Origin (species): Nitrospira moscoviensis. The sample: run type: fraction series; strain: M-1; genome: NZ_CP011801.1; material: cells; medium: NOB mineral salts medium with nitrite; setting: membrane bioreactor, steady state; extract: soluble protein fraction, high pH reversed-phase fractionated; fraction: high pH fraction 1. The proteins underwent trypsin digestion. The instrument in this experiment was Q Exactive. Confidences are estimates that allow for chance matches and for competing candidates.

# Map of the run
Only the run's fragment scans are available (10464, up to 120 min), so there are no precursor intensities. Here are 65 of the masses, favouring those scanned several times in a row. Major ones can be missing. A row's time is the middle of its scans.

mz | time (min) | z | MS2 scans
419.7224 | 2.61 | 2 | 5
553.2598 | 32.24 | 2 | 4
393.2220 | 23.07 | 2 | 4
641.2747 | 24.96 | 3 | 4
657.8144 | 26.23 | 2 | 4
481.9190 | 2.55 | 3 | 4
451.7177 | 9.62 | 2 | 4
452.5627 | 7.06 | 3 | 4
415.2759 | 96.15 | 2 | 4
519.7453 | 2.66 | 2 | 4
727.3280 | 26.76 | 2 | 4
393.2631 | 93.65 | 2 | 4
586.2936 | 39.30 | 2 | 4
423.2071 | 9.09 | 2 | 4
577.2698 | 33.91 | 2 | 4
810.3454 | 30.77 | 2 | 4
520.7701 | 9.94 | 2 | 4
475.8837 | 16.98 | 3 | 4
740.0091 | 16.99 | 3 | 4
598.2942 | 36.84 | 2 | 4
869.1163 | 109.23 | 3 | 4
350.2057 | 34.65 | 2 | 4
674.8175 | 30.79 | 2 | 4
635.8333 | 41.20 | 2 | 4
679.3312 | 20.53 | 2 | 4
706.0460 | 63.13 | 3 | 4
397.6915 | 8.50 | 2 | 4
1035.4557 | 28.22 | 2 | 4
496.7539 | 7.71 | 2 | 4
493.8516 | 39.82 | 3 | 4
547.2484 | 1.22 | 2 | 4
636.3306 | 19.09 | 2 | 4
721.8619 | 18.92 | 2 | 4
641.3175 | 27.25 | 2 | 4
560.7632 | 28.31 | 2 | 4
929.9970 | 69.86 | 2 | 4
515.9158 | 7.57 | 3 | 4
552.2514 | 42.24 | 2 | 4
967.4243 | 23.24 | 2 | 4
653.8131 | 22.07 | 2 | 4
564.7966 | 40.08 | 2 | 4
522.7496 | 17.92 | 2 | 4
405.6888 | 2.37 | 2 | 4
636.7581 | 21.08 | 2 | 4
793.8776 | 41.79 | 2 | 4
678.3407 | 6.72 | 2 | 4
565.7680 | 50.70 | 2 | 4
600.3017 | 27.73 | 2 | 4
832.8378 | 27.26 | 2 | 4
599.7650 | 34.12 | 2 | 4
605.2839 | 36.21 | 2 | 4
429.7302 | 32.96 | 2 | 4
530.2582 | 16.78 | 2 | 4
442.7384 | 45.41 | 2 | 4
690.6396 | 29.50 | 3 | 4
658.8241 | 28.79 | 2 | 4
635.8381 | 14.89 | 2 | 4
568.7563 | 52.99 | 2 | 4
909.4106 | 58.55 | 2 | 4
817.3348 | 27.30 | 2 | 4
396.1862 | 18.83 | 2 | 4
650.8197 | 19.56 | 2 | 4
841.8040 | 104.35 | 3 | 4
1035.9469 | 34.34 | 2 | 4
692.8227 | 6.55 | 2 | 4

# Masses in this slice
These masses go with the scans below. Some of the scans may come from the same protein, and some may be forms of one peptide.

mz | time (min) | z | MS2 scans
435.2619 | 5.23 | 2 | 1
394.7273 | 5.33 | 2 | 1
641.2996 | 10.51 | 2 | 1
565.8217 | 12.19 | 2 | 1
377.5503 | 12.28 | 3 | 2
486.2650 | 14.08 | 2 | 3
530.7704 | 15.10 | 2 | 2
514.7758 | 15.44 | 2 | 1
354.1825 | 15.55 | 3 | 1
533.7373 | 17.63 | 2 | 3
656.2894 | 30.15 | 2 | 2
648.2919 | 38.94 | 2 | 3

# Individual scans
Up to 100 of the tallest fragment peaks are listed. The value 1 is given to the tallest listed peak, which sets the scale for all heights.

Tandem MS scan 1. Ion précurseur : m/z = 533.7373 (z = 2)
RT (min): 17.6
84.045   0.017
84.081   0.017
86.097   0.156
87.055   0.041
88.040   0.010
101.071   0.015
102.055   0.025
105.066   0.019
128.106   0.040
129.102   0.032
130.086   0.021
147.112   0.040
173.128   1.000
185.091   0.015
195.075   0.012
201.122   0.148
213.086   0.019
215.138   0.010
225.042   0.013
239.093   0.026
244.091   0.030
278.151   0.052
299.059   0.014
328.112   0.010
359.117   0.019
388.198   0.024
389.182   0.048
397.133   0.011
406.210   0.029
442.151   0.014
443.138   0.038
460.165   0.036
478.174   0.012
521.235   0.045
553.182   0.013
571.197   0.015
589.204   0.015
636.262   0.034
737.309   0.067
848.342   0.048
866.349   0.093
Possible sequences:
  SIETDDQMK - confident
Source protein: DNA-directed RNA polymerase subunit beta (rpoB, A0A0K2GAJ6)
Assignments: 84.05 imm E-18; 84.08 imm K-17; 86.10 imm L/I; 88.04 imm D; 101.07 imm Q; 102.06 imm E; 129.10 y1-18; 130.09 y1-17; 147.11 y1; 173.13 a2; 201.12 b2; 244.09 internal DQ; 278.15 y2; 359.12 internal DDQ; 388.20 y3-18; 389.18 y3-17; 406.21 y3; 460.17 internal TDDQ; 521.24 y4; 636.26 y5; 737.31 y6; 848.34 y7-18; 866.35 y7

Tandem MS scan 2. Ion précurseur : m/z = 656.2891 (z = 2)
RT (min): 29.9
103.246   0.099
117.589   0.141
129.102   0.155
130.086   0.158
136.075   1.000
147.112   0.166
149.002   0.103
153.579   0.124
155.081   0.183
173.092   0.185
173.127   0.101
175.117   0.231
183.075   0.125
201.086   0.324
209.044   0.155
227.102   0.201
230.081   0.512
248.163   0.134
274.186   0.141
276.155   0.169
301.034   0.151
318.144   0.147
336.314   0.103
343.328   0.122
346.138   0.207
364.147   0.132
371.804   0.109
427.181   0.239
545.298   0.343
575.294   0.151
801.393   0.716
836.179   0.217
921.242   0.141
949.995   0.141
Possible sequences:
  EAYM(+15.99)PEAEVEK - confident
Source protein: Putative Quinol-cytochrome c reductase, FeS subunit, modulated with PRC-barrel (Modular protein) (NITMOv2_0734, A0A0K2G8A8)
Assignments: 129.10 y1-18; 130.09 y1-17; 136.08 imm Y; 147.11 y1; 173.09 a2; 183.08 b2-18; 201.09 b2; 227.10 internal PE; 276.16 y2; 346.14 b3-18; 364.15 b3; 427.18 internal PEAE; 575.29 y5; 801.39 y7

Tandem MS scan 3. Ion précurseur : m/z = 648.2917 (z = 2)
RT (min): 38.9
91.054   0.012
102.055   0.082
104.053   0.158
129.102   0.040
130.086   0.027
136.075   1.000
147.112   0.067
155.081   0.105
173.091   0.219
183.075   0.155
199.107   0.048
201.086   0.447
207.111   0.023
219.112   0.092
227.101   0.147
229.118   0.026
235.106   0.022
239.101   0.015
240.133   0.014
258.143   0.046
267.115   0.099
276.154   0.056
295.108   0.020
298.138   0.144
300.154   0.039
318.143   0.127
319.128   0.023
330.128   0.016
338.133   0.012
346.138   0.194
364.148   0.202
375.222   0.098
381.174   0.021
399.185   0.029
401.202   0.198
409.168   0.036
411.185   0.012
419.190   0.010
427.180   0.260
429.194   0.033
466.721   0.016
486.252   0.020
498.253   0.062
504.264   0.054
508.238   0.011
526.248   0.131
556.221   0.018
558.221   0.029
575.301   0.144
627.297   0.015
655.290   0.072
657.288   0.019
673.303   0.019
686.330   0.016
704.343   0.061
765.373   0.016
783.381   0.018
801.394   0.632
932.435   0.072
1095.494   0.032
Relative to scan 2, the neutral mass is about 15.99 Da lighter. Shared peaks include scan 2's b2, b3, y1, y2, y5 and y7.
Possible sequences:
  EAYMPEAEVEK - confident
Source protein: Putative Quinol-cytochrome c reductase, FeS subunit, modulated with PRC-barrel (Modular protein) (NITMOv2_0734, A0A0K2G8A8)
Assignments: 102.06 a1; 104.05 imm M; 129.10 y1-18; 130.09 y1-17; 136.08 imm Y; 147.11 y1; 173.09 a2; 183.08 b2-18; 199.11 internal PE-28; 201.09 b2; 207.11 internal AY-28; 227.10 internal PE; 229.12 internal EV; 235.11 internal AY; 258.14 y2-18; 267.12 internal YM-28; 276.15 y2; 295.11 internal YM; 298.14 internal PEA; 300.15 internal AEV; 330.13 internal EAE; 346.14 b3-18; 364.15 b3; 375.22 y3; 401.20 y7(2+); 427.18 internal PEAE; 429.19 internal EAEV; 466.72 y8(2+); 486.25 y4-18; 504.26 y4; 526.25 internal PEAEV; 575.30 y5; 655.29 internal PEAEVE; 686.33 y6-18; 704.34 y6; 783.38 y7-18; 801.39 y7; 932.44 y8; 1095.49 y9

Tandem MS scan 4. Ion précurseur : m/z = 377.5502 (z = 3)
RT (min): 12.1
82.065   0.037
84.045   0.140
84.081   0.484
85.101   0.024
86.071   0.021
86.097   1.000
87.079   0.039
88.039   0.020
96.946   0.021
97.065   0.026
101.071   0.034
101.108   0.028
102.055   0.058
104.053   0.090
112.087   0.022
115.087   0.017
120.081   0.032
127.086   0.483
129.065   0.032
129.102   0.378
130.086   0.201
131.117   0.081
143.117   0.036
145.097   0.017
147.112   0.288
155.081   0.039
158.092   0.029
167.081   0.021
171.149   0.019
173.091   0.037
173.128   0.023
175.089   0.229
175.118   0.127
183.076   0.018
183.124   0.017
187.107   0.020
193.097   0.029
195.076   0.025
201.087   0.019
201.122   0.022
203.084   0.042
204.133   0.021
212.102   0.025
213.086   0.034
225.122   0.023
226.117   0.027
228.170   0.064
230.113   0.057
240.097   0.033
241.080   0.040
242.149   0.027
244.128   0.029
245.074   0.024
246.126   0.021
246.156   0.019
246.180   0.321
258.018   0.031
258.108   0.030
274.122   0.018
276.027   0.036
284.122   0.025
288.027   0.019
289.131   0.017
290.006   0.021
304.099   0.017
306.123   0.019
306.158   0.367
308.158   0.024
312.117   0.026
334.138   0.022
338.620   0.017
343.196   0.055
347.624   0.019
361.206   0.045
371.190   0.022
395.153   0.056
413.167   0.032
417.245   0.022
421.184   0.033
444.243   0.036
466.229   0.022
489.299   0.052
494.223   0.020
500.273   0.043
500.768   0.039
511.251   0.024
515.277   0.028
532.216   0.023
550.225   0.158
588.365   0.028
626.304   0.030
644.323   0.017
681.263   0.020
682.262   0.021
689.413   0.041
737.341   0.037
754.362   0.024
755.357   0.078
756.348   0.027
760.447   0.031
Possible sequences:
  IQEATVKDVK - confident
Source protein: Putative nitrite oxidoreductase, membrane subunit (NITMOv2_0740, A0A0K2G877)
Assignments: 84.05 imm E-18; 84.08 imm K-17; 86.10 imm L/I; 88.04 imm D; 101.07 imm Q; 101.11 imm K; 102.06 imm E; 129.10 y1-18; 130.09 y1-17; 147.11 y1; 225.12 b2-17; 228.17 y2-18; 242.15 b2; 246.18 y2; 343.20 a3; 361.21 y3; 371.19 b3; 444.24 internal TVKD; 489.30 y4; 500.27 y9-18(2+); 500.77 y9-17(2+); 588.37 y5; 689.41 y6; 760.45 y7

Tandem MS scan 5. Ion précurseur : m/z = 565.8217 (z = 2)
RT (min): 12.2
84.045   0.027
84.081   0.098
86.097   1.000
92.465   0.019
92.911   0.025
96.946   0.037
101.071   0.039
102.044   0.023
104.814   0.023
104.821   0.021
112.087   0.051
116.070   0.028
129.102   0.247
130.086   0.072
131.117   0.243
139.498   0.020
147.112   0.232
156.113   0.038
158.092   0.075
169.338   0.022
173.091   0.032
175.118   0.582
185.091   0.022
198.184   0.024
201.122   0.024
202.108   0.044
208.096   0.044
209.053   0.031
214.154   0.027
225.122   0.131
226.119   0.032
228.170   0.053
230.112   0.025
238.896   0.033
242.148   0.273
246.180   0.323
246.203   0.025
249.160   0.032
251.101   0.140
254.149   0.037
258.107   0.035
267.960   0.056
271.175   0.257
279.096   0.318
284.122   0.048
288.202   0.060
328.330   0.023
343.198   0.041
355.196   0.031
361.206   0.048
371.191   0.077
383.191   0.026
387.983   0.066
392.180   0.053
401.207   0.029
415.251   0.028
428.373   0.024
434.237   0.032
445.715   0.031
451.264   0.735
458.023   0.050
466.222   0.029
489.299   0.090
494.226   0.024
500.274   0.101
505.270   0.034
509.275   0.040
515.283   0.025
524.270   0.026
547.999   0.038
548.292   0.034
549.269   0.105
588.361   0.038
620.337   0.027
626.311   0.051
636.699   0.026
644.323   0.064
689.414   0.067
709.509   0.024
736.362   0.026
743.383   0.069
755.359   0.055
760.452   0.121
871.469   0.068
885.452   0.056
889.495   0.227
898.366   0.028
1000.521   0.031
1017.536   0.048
The same neutral mass as scan 4, at another charge and at about the same time. Recurring here: that scan's b3, y1, y2, y3, y4, y5, y6 and y7.
Possible sequences:
  IQEATVKDVK - confident
Source protein: Putative nitrite oxidoreductase, membrane subunit (NITMOv2_0740, A0A0K2G877)
Assignments: 84.05 imm E-18; 84.08 imm K-17; 86.10 imm L/I; 101.07 imm Q; 129.10 y1-18; 130.09 y1-17; 147.11 y1; 214.15 a2; 225.12 b2-17; 228.17 y2-18; 242.15 b2; 246.18 y2; 343.20 a3; 361.21 y3; 371.19 b3; 489.30 y4; 500.27 y9-18(2+); 509.28 y9(2+); 588.36 y5; 689.41 y6; 760.45 y7; 889.50 y8; 1000.52 y9-17

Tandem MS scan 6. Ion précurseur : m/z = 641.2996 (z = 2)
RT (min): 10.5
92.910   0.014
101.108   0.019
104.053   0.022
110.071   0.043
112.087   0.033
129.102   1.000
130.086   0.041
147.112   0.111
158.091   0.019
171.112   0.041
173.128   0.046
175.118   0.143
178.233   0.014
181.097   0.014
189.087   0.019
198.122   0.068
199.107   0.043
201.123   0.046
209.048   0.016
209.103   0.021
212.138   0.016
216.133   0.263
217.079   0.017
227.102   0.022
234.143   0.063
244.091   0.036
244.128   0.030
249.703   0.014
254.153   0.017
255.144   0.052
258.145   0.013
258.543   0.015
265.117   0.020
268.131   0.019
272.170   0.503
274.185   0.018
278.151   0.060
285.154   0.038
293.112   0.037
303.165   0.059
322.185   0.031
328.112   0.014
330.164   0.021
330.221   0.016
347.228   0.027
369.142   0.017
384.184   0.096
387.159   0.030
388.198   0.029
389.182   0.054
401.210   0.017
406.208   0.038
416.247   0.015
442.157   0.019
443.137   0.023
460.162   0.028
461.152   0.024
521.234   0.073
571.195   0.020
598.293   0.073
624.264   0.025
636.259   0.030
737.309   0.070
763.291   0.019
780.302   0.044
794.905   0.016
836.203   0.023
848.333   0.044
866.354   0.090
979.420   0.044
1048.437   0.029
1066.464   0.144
Against scan 1, the neutral mass is about 215.12 Da heavier. Recurring here: that scan's y1, y2, y3, y4, y5, y6 and y7. Shifted by that mass: that scan's b2 to 416.25 (b4 here).
Possible sequences:
  SKSIETDDQMK - confident
Source protein: DNA-directed RNA polymerase subunit beta (rpoB, A0A0K2GAJ6)
Assignments: 101.11 imm K; 104.05 imm M; 129.10 y1-18; 130.09 y1-17; 147.11 y1; 198.12 b2-18; 199.11 b2-17; 216.13 b2; 278.15 y2; 285.15 b3-18; 303.17 b3; 330.16 internal SIE; 388.20 y3-18; 389.18 y3-17; 406.21 y3; 416.25 b4; 460.16 internal TDDQ; 461.15 internal ETDD; 521.23 y4; 636.26 y5; 737.31 y6; 848.33 y7-18; 866.35 y7; 1066.46 y9

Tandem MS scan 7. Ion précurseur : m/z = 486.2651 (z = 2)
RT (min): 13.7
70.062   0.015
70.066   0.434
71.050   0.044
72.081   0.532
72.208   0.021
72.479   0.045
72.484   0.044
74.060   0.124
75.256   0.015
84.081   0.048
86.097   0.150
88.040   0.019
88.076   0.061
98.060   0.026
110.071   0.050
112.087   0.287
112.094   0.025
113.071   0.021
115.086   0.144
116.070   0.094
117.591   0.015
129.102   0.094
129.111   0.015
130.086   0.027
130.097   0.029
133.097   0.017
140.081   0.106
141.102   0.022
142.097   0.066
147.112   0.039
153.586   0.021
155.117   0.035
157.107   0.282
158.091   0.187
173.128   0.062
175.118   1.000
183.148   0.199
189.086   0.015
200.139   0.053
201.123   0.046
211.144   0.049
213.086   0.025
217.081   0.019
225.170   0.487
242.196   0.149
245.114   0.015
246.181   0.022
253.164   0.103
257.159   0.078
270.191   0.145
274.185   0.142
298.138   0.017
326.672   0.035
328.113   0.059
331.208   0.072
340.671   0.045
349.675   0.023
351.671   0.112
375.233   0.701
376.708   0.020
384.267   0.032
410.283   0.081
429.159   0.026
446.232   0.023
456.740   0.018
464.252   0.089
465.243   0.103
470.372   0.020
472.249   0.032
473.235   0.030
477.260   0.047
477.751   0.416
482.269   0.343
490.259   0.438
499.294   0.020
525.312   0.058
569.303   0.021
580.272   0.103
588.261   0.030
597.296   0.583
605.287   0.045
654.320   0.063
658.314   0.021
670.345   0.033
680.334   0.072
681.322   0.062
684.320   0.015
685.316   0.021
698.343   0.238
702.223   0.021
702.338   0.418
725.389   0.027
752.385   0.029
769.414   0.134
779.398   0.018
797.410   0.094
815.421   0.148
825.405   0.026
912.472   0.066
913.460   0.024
Possible sequences:
  RLPDDTVR - confident
Source protein: DNA-directed RNA polymerase subunit beta (rpoB, A0A0K2GAJ6)
Assignments: 70.07 imm P; 72.08 imm V; 74.06 imm T; 86.10 imm L/I; 88.04 imm D; 112.09 imm R-17; 129.11 a1; 157.11 y1-18; 158.09 y1-17; 173.13 internal TV-28; 175.12 y1; 183.15 internal LP-28; 189.09 internal DT-28; 201.12 internal TV; 211.14 internal LP; 213.09 internal PD; 217.08 internal DT; 242.20 a2; 253.16 b2-17; 257.16 y2-17; 270.19 b2; 274.19 y2; 328.11 internal PDD; 340.67 b6-18(2+); 349.68 b6(2+); 351.67 y6(2+); 375.23 y3; 429.16 internal PDDT; 465.24 b4-17; 472.25 y4-18; 473.24 y4-17; 477.26 prec-18(2+); 477.75 prec-17(2+); 482.27 b4; 490.26 y4; 569.30 a5; 580.27 b5-17; 588.26 y5-17; 597.30 b5; 605.29 y5; 670.35 a6; 680.33 b6-18; 681.32 b6-17; 685.32 y6-17; 698.34 b6; 702.34 y6; 769.41 a7; 779.40 b7-18; 797.41 b7; 815.42 y7

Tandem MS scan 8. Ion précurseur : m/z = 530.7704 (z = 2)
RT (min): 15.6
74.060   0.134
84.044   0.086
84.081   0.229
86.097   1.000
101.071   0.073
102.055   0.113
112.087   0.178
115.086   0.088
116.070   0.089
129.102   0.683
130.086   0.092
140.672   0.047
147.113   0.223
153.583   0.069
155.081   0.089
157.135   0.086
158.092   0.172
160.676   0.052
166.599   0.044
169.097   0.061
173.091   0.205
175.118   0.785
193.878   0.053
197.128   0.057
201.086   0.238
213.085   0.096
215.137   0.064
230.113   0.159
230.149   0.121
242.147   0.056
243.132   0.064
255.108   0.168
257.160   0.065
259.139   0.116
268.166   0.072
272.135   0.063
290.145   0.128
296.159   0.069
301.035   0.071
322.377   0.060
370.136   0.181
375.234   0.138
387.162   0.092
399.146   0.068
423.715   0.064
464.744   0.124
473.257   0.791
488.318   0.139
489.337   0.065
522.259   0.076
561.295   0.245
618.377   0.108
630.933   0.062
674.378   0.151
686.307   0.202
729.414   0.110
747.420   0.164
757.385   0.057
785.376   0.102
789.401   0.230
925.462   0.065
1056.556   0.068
Possible sequences:
  DRDIGEVTR - confident
Source protein: Putative Quinol-cytochrome c reductase, FeS subunit, modulated with PRC-barrel (Modular protein) (NITMOv2_0734, A0A0K2G8A8)
Assignments: 74.06 imm T; 84.04 imm E-18; 86.10 imm L/I; 102.06 imm E; 112.09 imm R-17; 158.09 y1-17; 175.12 y1; 255.11 b2-17; 259.14 y2-17; 272.14 b2; 370.14 b3-17; 375.23 y3; 387.16 b3; 464.74 y8-17(2+); 473.26 y8(2+); 522.26 prec-17(2+); 561.30 y5; 674.38 y6; 686.31 b6; 757.39 a7; 785.38 b7; 789.40 y7

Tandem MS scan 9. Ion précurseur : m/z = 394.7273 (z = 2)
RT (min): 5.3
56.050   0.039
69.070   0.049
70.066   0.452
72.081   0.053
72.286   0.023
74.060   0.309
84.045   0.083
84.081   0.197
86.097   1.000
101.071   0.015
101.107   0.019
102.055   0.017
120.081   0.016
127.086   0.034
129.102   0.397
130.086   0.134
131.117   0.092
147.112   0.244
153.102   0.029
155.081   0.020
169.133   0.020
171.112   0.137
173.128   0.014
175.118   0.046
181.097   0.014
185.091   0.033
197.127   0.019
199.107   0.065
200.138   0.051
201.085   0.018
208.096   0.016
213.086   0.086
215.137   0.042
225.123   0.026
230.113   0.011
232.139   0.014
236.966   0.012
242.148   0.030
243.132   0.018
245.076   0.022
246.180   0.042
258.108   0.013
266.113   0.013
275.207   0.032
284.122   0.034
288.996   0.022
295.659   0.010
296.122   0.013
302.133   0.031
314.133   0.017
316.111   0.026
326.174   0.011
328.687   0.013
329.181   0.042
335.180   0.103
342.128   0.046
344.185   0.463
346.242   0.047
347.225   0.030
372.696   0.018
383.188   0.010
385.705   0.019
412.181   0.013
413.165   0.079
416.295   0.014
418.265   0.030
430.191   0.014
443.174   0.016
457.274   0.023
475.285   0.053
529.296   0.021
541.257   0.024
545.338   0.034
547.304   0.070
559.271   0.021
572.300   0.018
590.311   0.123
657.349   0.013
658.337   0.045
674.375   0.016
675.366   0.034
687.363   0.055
Against scan 4, the neutral mass is about 342.19 Da lighter. Shared peaks include that scan's b2, y1 and y2. Moved by the same mass: that scan's y6 to 347.23 (y3 here), y7 to 418.27 (y4 here).
Possible sequences:
  IQEATVK - confident
Source protein: Putative nitrite oxidoreductase, membrane subunit (NITMOv2_0740, A0A0K2G877)
Assignments: 72.08 imm V; 74.06 imm T; 84.05 imm E-18; 84.08 imm K-17; 86.10 imm L/I; 101.07 imm Q; 101.11 imm K; 102.06 imm E; 129.10 y1-18; 130.09 y1-17; 147.11 y1; 225.12 b2-17; 242.15 b2; 246.18 y2; 284.12 internal EAT-18; 302.13 internal EAT; 329.18 y6-18(2+); 347.23 y3; 418.27 y4; 430.19 internal QEAT; 529.30 y5-18; 547.30 y5; 657.35 y6-18; 658.34 y6-17; 675.37 y6

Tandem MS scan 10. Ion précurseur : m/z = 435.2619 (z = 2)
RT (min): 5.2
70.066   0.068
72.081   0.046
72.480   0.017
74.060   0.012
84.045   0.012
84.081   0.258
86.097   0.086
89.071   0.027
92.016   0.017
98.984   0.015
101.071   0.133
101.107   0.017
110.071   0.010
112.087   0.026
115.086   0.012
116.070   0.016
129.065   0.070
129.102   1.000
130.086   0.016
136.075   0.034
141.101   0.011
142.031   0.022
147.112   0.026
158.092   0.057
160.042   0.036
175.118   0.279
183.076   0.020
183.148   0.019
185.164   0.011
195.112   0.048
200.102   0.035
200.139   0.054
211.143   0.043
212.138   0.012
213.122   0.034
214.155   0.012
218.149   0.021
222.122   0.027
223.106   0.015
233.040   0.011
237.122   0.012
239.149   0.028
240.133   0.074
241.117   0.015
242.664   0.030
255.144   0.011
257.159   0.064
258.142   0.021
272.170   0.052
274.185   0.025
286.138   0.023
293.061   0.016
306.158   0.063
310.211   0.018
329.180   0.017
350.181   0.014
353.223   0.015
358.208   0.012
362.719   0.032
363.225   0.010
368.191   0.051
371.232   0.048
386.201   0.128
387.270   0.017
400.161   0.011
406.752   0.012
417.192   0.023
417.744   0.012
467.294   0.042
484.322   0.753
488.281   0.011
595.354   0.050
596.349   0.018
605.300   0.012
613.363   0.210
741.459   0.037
Possible sequences:
  GAKEPLVR - confident
Source protein: DNA-directed RNA polymerase subunit beta (rpoB, A0A0K2GAJ6)
Assignments: 70.07 imm P; 72.08 imm V; 84.05 imm E-18; 84.08 imm K-17; 86.10 imm L/I; 101.07 a2; 101.11 imm K; 112.09 imm R-17; 129.07 b2; 158.09 y1-17; 175.12 y1; 183.15 internal PL-28; 200.14 internal AK; 211.14 internal PL; 239.15 b3-18; 240.13 b3-17; 242.66 y4(2+); 257.16 b3; 258.14 internal KE; 274.19 y2; 310.21 internal PLV; 329.18 internal AKE; 358.21 a4; 362.72 y6-17(2+); 368.19 b4-18; 371.23 y6(2+); 386.20 b4; 387.27 y3; 406.75 y7(2+); 467.29 y4-17; 484.32 y4; 595.35 y5-18; 613.36 y5; 741.46 y6

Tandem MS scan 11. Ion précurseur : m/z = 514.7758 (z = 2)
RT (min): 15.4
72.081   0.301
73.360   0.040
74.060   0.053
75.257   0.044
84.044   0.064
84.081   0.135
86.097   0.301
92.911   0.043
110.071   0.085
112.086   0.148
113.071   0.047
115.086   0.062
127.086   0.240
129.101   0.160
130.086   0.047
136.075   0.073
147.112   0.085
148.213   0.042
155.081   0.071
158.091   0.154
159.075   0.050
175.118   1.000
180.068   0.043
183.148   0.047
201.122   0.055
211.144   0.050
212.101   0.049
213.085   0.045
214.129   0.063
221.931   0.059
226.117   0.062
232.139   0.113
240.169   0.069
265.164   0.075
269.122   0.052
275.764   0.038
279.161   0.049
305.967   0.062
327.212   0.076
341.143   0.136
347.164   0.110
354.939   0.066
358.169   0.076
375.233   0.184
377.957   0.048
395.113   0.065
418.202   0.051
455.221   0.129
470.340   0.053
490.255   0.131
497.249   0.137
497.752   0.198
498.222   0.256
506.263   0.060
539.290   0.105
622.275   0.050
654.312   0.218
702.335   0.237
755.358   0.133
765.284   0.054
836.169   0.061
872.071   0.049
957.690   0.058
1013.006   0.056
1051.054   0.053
Compared with scan 7, the neutral mass is about 57.02 Da heavier. Shared peaks include that scan's y1, y3, y4 and y6. Shifted by that mass: that scan's b2 to 327.21, b4 to 539.29, b5 to 654.31, b6 to 755.36.
Possible sequences:
  (+57.02)-RLPDDTVR - leaning
Source protein: DNA-directed RNA polymerase subunit beta (rpoB, A0A0K2GAJ6), if the peptide is right
Assignments: 72.08 imm V; 74.06 imm T; 86.10 imm L/I; 112.09 imm R-17; 158.09 y1-17; 175.12 y1; 183.15 internal LP-28; 201.12 internal TV; 211.14 internal LP; 213.09 internal PD; 214.13 b1; 327.21 b2; 375.23 y3; 490.26 y4; 506.26 prec-17(2+); 539.29 b4; 654.31 b5; 702.34 y6; 755.36 b6

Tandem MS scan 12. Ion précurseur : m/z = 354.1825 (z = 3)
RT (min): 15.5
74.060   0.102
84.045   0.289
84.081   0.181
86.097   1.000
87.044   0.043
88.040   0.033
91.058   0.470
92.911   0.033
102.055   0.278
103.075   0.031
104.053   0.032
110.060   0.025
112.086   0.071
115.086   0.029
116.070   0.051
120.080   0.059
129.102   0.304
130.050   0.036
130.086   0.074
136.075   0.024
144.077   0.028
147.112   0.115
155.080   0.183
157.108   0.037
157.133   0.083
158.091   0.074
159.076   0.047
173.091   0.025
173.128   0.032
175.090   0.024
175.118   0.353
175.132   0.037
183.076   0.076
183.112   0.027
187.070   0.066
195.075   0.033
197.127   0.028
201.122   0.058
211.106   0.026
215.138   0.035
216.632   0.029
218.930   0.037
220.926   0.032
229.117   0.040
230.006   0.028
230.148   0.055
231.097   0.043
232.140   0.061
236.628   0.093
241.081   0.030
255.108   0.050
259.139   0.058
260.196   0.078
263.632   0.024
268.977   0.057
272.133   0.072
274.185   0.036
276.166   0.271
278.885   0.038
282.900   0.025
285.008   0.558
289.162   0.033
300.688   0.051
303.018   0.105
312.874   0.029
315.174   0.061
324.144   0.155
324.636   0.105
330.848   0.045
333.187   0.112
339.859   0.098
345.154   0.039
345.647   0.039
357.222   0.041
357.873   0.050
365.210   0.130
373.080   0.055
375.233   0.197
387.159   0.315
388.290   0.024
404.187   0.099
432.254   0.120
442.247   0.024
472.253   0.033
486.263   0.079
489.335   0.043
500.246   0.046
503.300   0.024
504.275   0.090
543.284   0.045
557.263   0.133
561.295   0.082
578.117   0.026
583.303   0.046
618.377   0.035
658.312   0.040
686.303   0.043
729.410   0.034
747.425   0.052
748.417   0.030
Same neutral mass as scan 8, at another charge and at about the same time. The peaks in common include scan 8's b2, b3, b6, y1, y3 and y5.
Possible sequences:
  DRDIGEVTR - confident
Source protein: Putative Quinol-cytochrome c reductase, FeS subunit, modulated with PRC-barrel (Modular protein) (NITMOv2_0734, A0A0K2G8A8)
Assignments: 74.06 imm T; 84.05 imm E-18; 86.10 imm L/I; 88.04 a1; 102.06 imm E; 112.09 imm R-17; 157.11 y1-18; 158.09 y1-17; 175.12 y1; 255.11 b2-17; 259.14 y2-17; 272.13 b2; 276.17 y2; 357.22 y3-18; 375.23 y3; 387.16 b3; 486.26 y4-18; 500.25 b4; 504.28 y4; 543.28 y5-18; 557.26 b5; 561.30 y5; 658.31 a6; 686.30 b6

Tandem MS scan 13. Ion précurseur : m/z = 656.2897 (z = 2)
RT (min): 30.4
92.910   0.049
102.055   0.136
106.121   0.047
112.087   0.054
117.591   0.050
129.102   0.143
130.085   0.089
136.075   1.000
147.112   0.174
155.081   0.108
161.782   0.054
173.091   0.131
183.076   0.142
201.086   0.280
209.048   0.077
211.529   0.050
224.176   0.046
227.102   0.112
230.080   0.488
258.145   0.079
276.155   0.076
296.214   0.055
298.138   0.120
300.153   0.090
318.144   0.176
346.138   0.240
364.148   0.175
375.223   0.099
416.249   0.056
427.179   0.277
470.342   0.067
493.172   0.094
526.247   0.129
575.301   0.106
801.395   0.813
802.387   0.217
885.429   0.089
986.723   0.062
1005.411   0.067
Same precursor as scan 2 and at about the same time. Shared peaks include scan 2's b2, b3, y1, y2, y5 and y7.
Possible sequences:
  EAYM(+15.99)PEAEVEK - confident
Source protein: Putative Quinol-cytochrome c reductase, FeS subunit, modulated with PRC-barrel (Modular protein) (NITMOv2_0734, A0A0K2G8A8)
Assignments: 102.06 a1; 129.10 y1-18; 130.09 y1-17; 136.08 imm Y; 147.11 y1; 173.09 a2; 183.08 b2-18; 201.09 b2; 227.10 internal PE; 258.15 y2-18; 276.16 y2; 298.14 internal PEA; 300.15 internal AEV; 346.14 b3-18; 364.15 b3; 375.22 y3; 427.18 internal PEAE; 493.17 b4-18; 526.25 internal PEAEV; 575.30 y5; 801.40 y7

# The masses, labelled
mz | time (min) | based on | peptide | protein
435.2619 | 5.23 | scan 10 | GAKEPLVR | rpoB
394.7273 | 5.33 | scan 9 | IQEATVK | Putative nitrite oxidoreductase, membrane subunit (A0A0K2G877)
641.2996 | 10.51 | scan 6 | SKSIETDDQMK | rpoB
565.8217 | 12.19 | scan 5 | IQEATVKDVK | Putative nitrite oxidoreductase, membrane subunit (A0A0K2G877)
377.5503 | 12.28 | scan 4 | IQEATVKDVK | Putative nitrite oxidoreductase, membrane subunit (A0A0K2G877)
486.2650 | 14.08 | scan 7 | RLPDDTVR | rpoB
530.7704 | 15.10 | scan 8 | DRDIGEVTR | Putative Quinol-cytochrome c reductase, FeS subunit, modulated with PRC-barrel (Modular protein) (A0A0K2G8A8)
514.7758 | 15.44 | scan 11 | (+57.02)-RLPDDTVR (uncertain) | rpoB, if the peptide is right
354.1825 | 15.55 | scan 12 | DRDIGEVTR | Putative Quinol-cytochrome c reductase, FeS subunit, modulated with PRC-barrel (Modular protein) (A0A0K2G8A8)
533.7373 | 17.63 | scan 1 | SIETDDQMK | rpoB
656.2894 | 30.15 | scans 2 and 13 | EAYM(+15.99)PEAEVEK | Putative Quinol-cytochrome c reductase, FeS subunit, modulated with PRC-barrel (Modular protein) (A0A0K2G8A8)
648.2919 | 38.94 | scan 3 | EAYMPEAEVEK | Putative Quinol-cytochrome c reductase, FeS subunit, modulated with PRC-barrel (Modular protein) (A0A0K2G8A8)

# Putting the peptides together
- Scans 1, 6, 7 and 10: 4 peptides of DNA-directed RNA polymerase subunit beta (rpoB, A0A0K2GAJ6). These scans cover residues 265-272, 953-963 and 1019-1026 of its 1318 residues. Scan 11 may belong here too.
- Scans 2, 3, 8, 12 and 13: 2 peptides of Putative Quinol-cytochrome c reductase, FeS subunit, modulated with PRC-barrel (Modular protein) (NITMOv2_0734, A0A0K2G8A8). These scans cover residues 15-23 and 181-191 of its 312 residues.
- Scans 4, 5 and 9: 2 peptides of Putative nitrite oxidoreductase, membrane subunit (NITMOv2_0740, A0A0K2G877). These scans cover residues 79-88 of its 279 residues.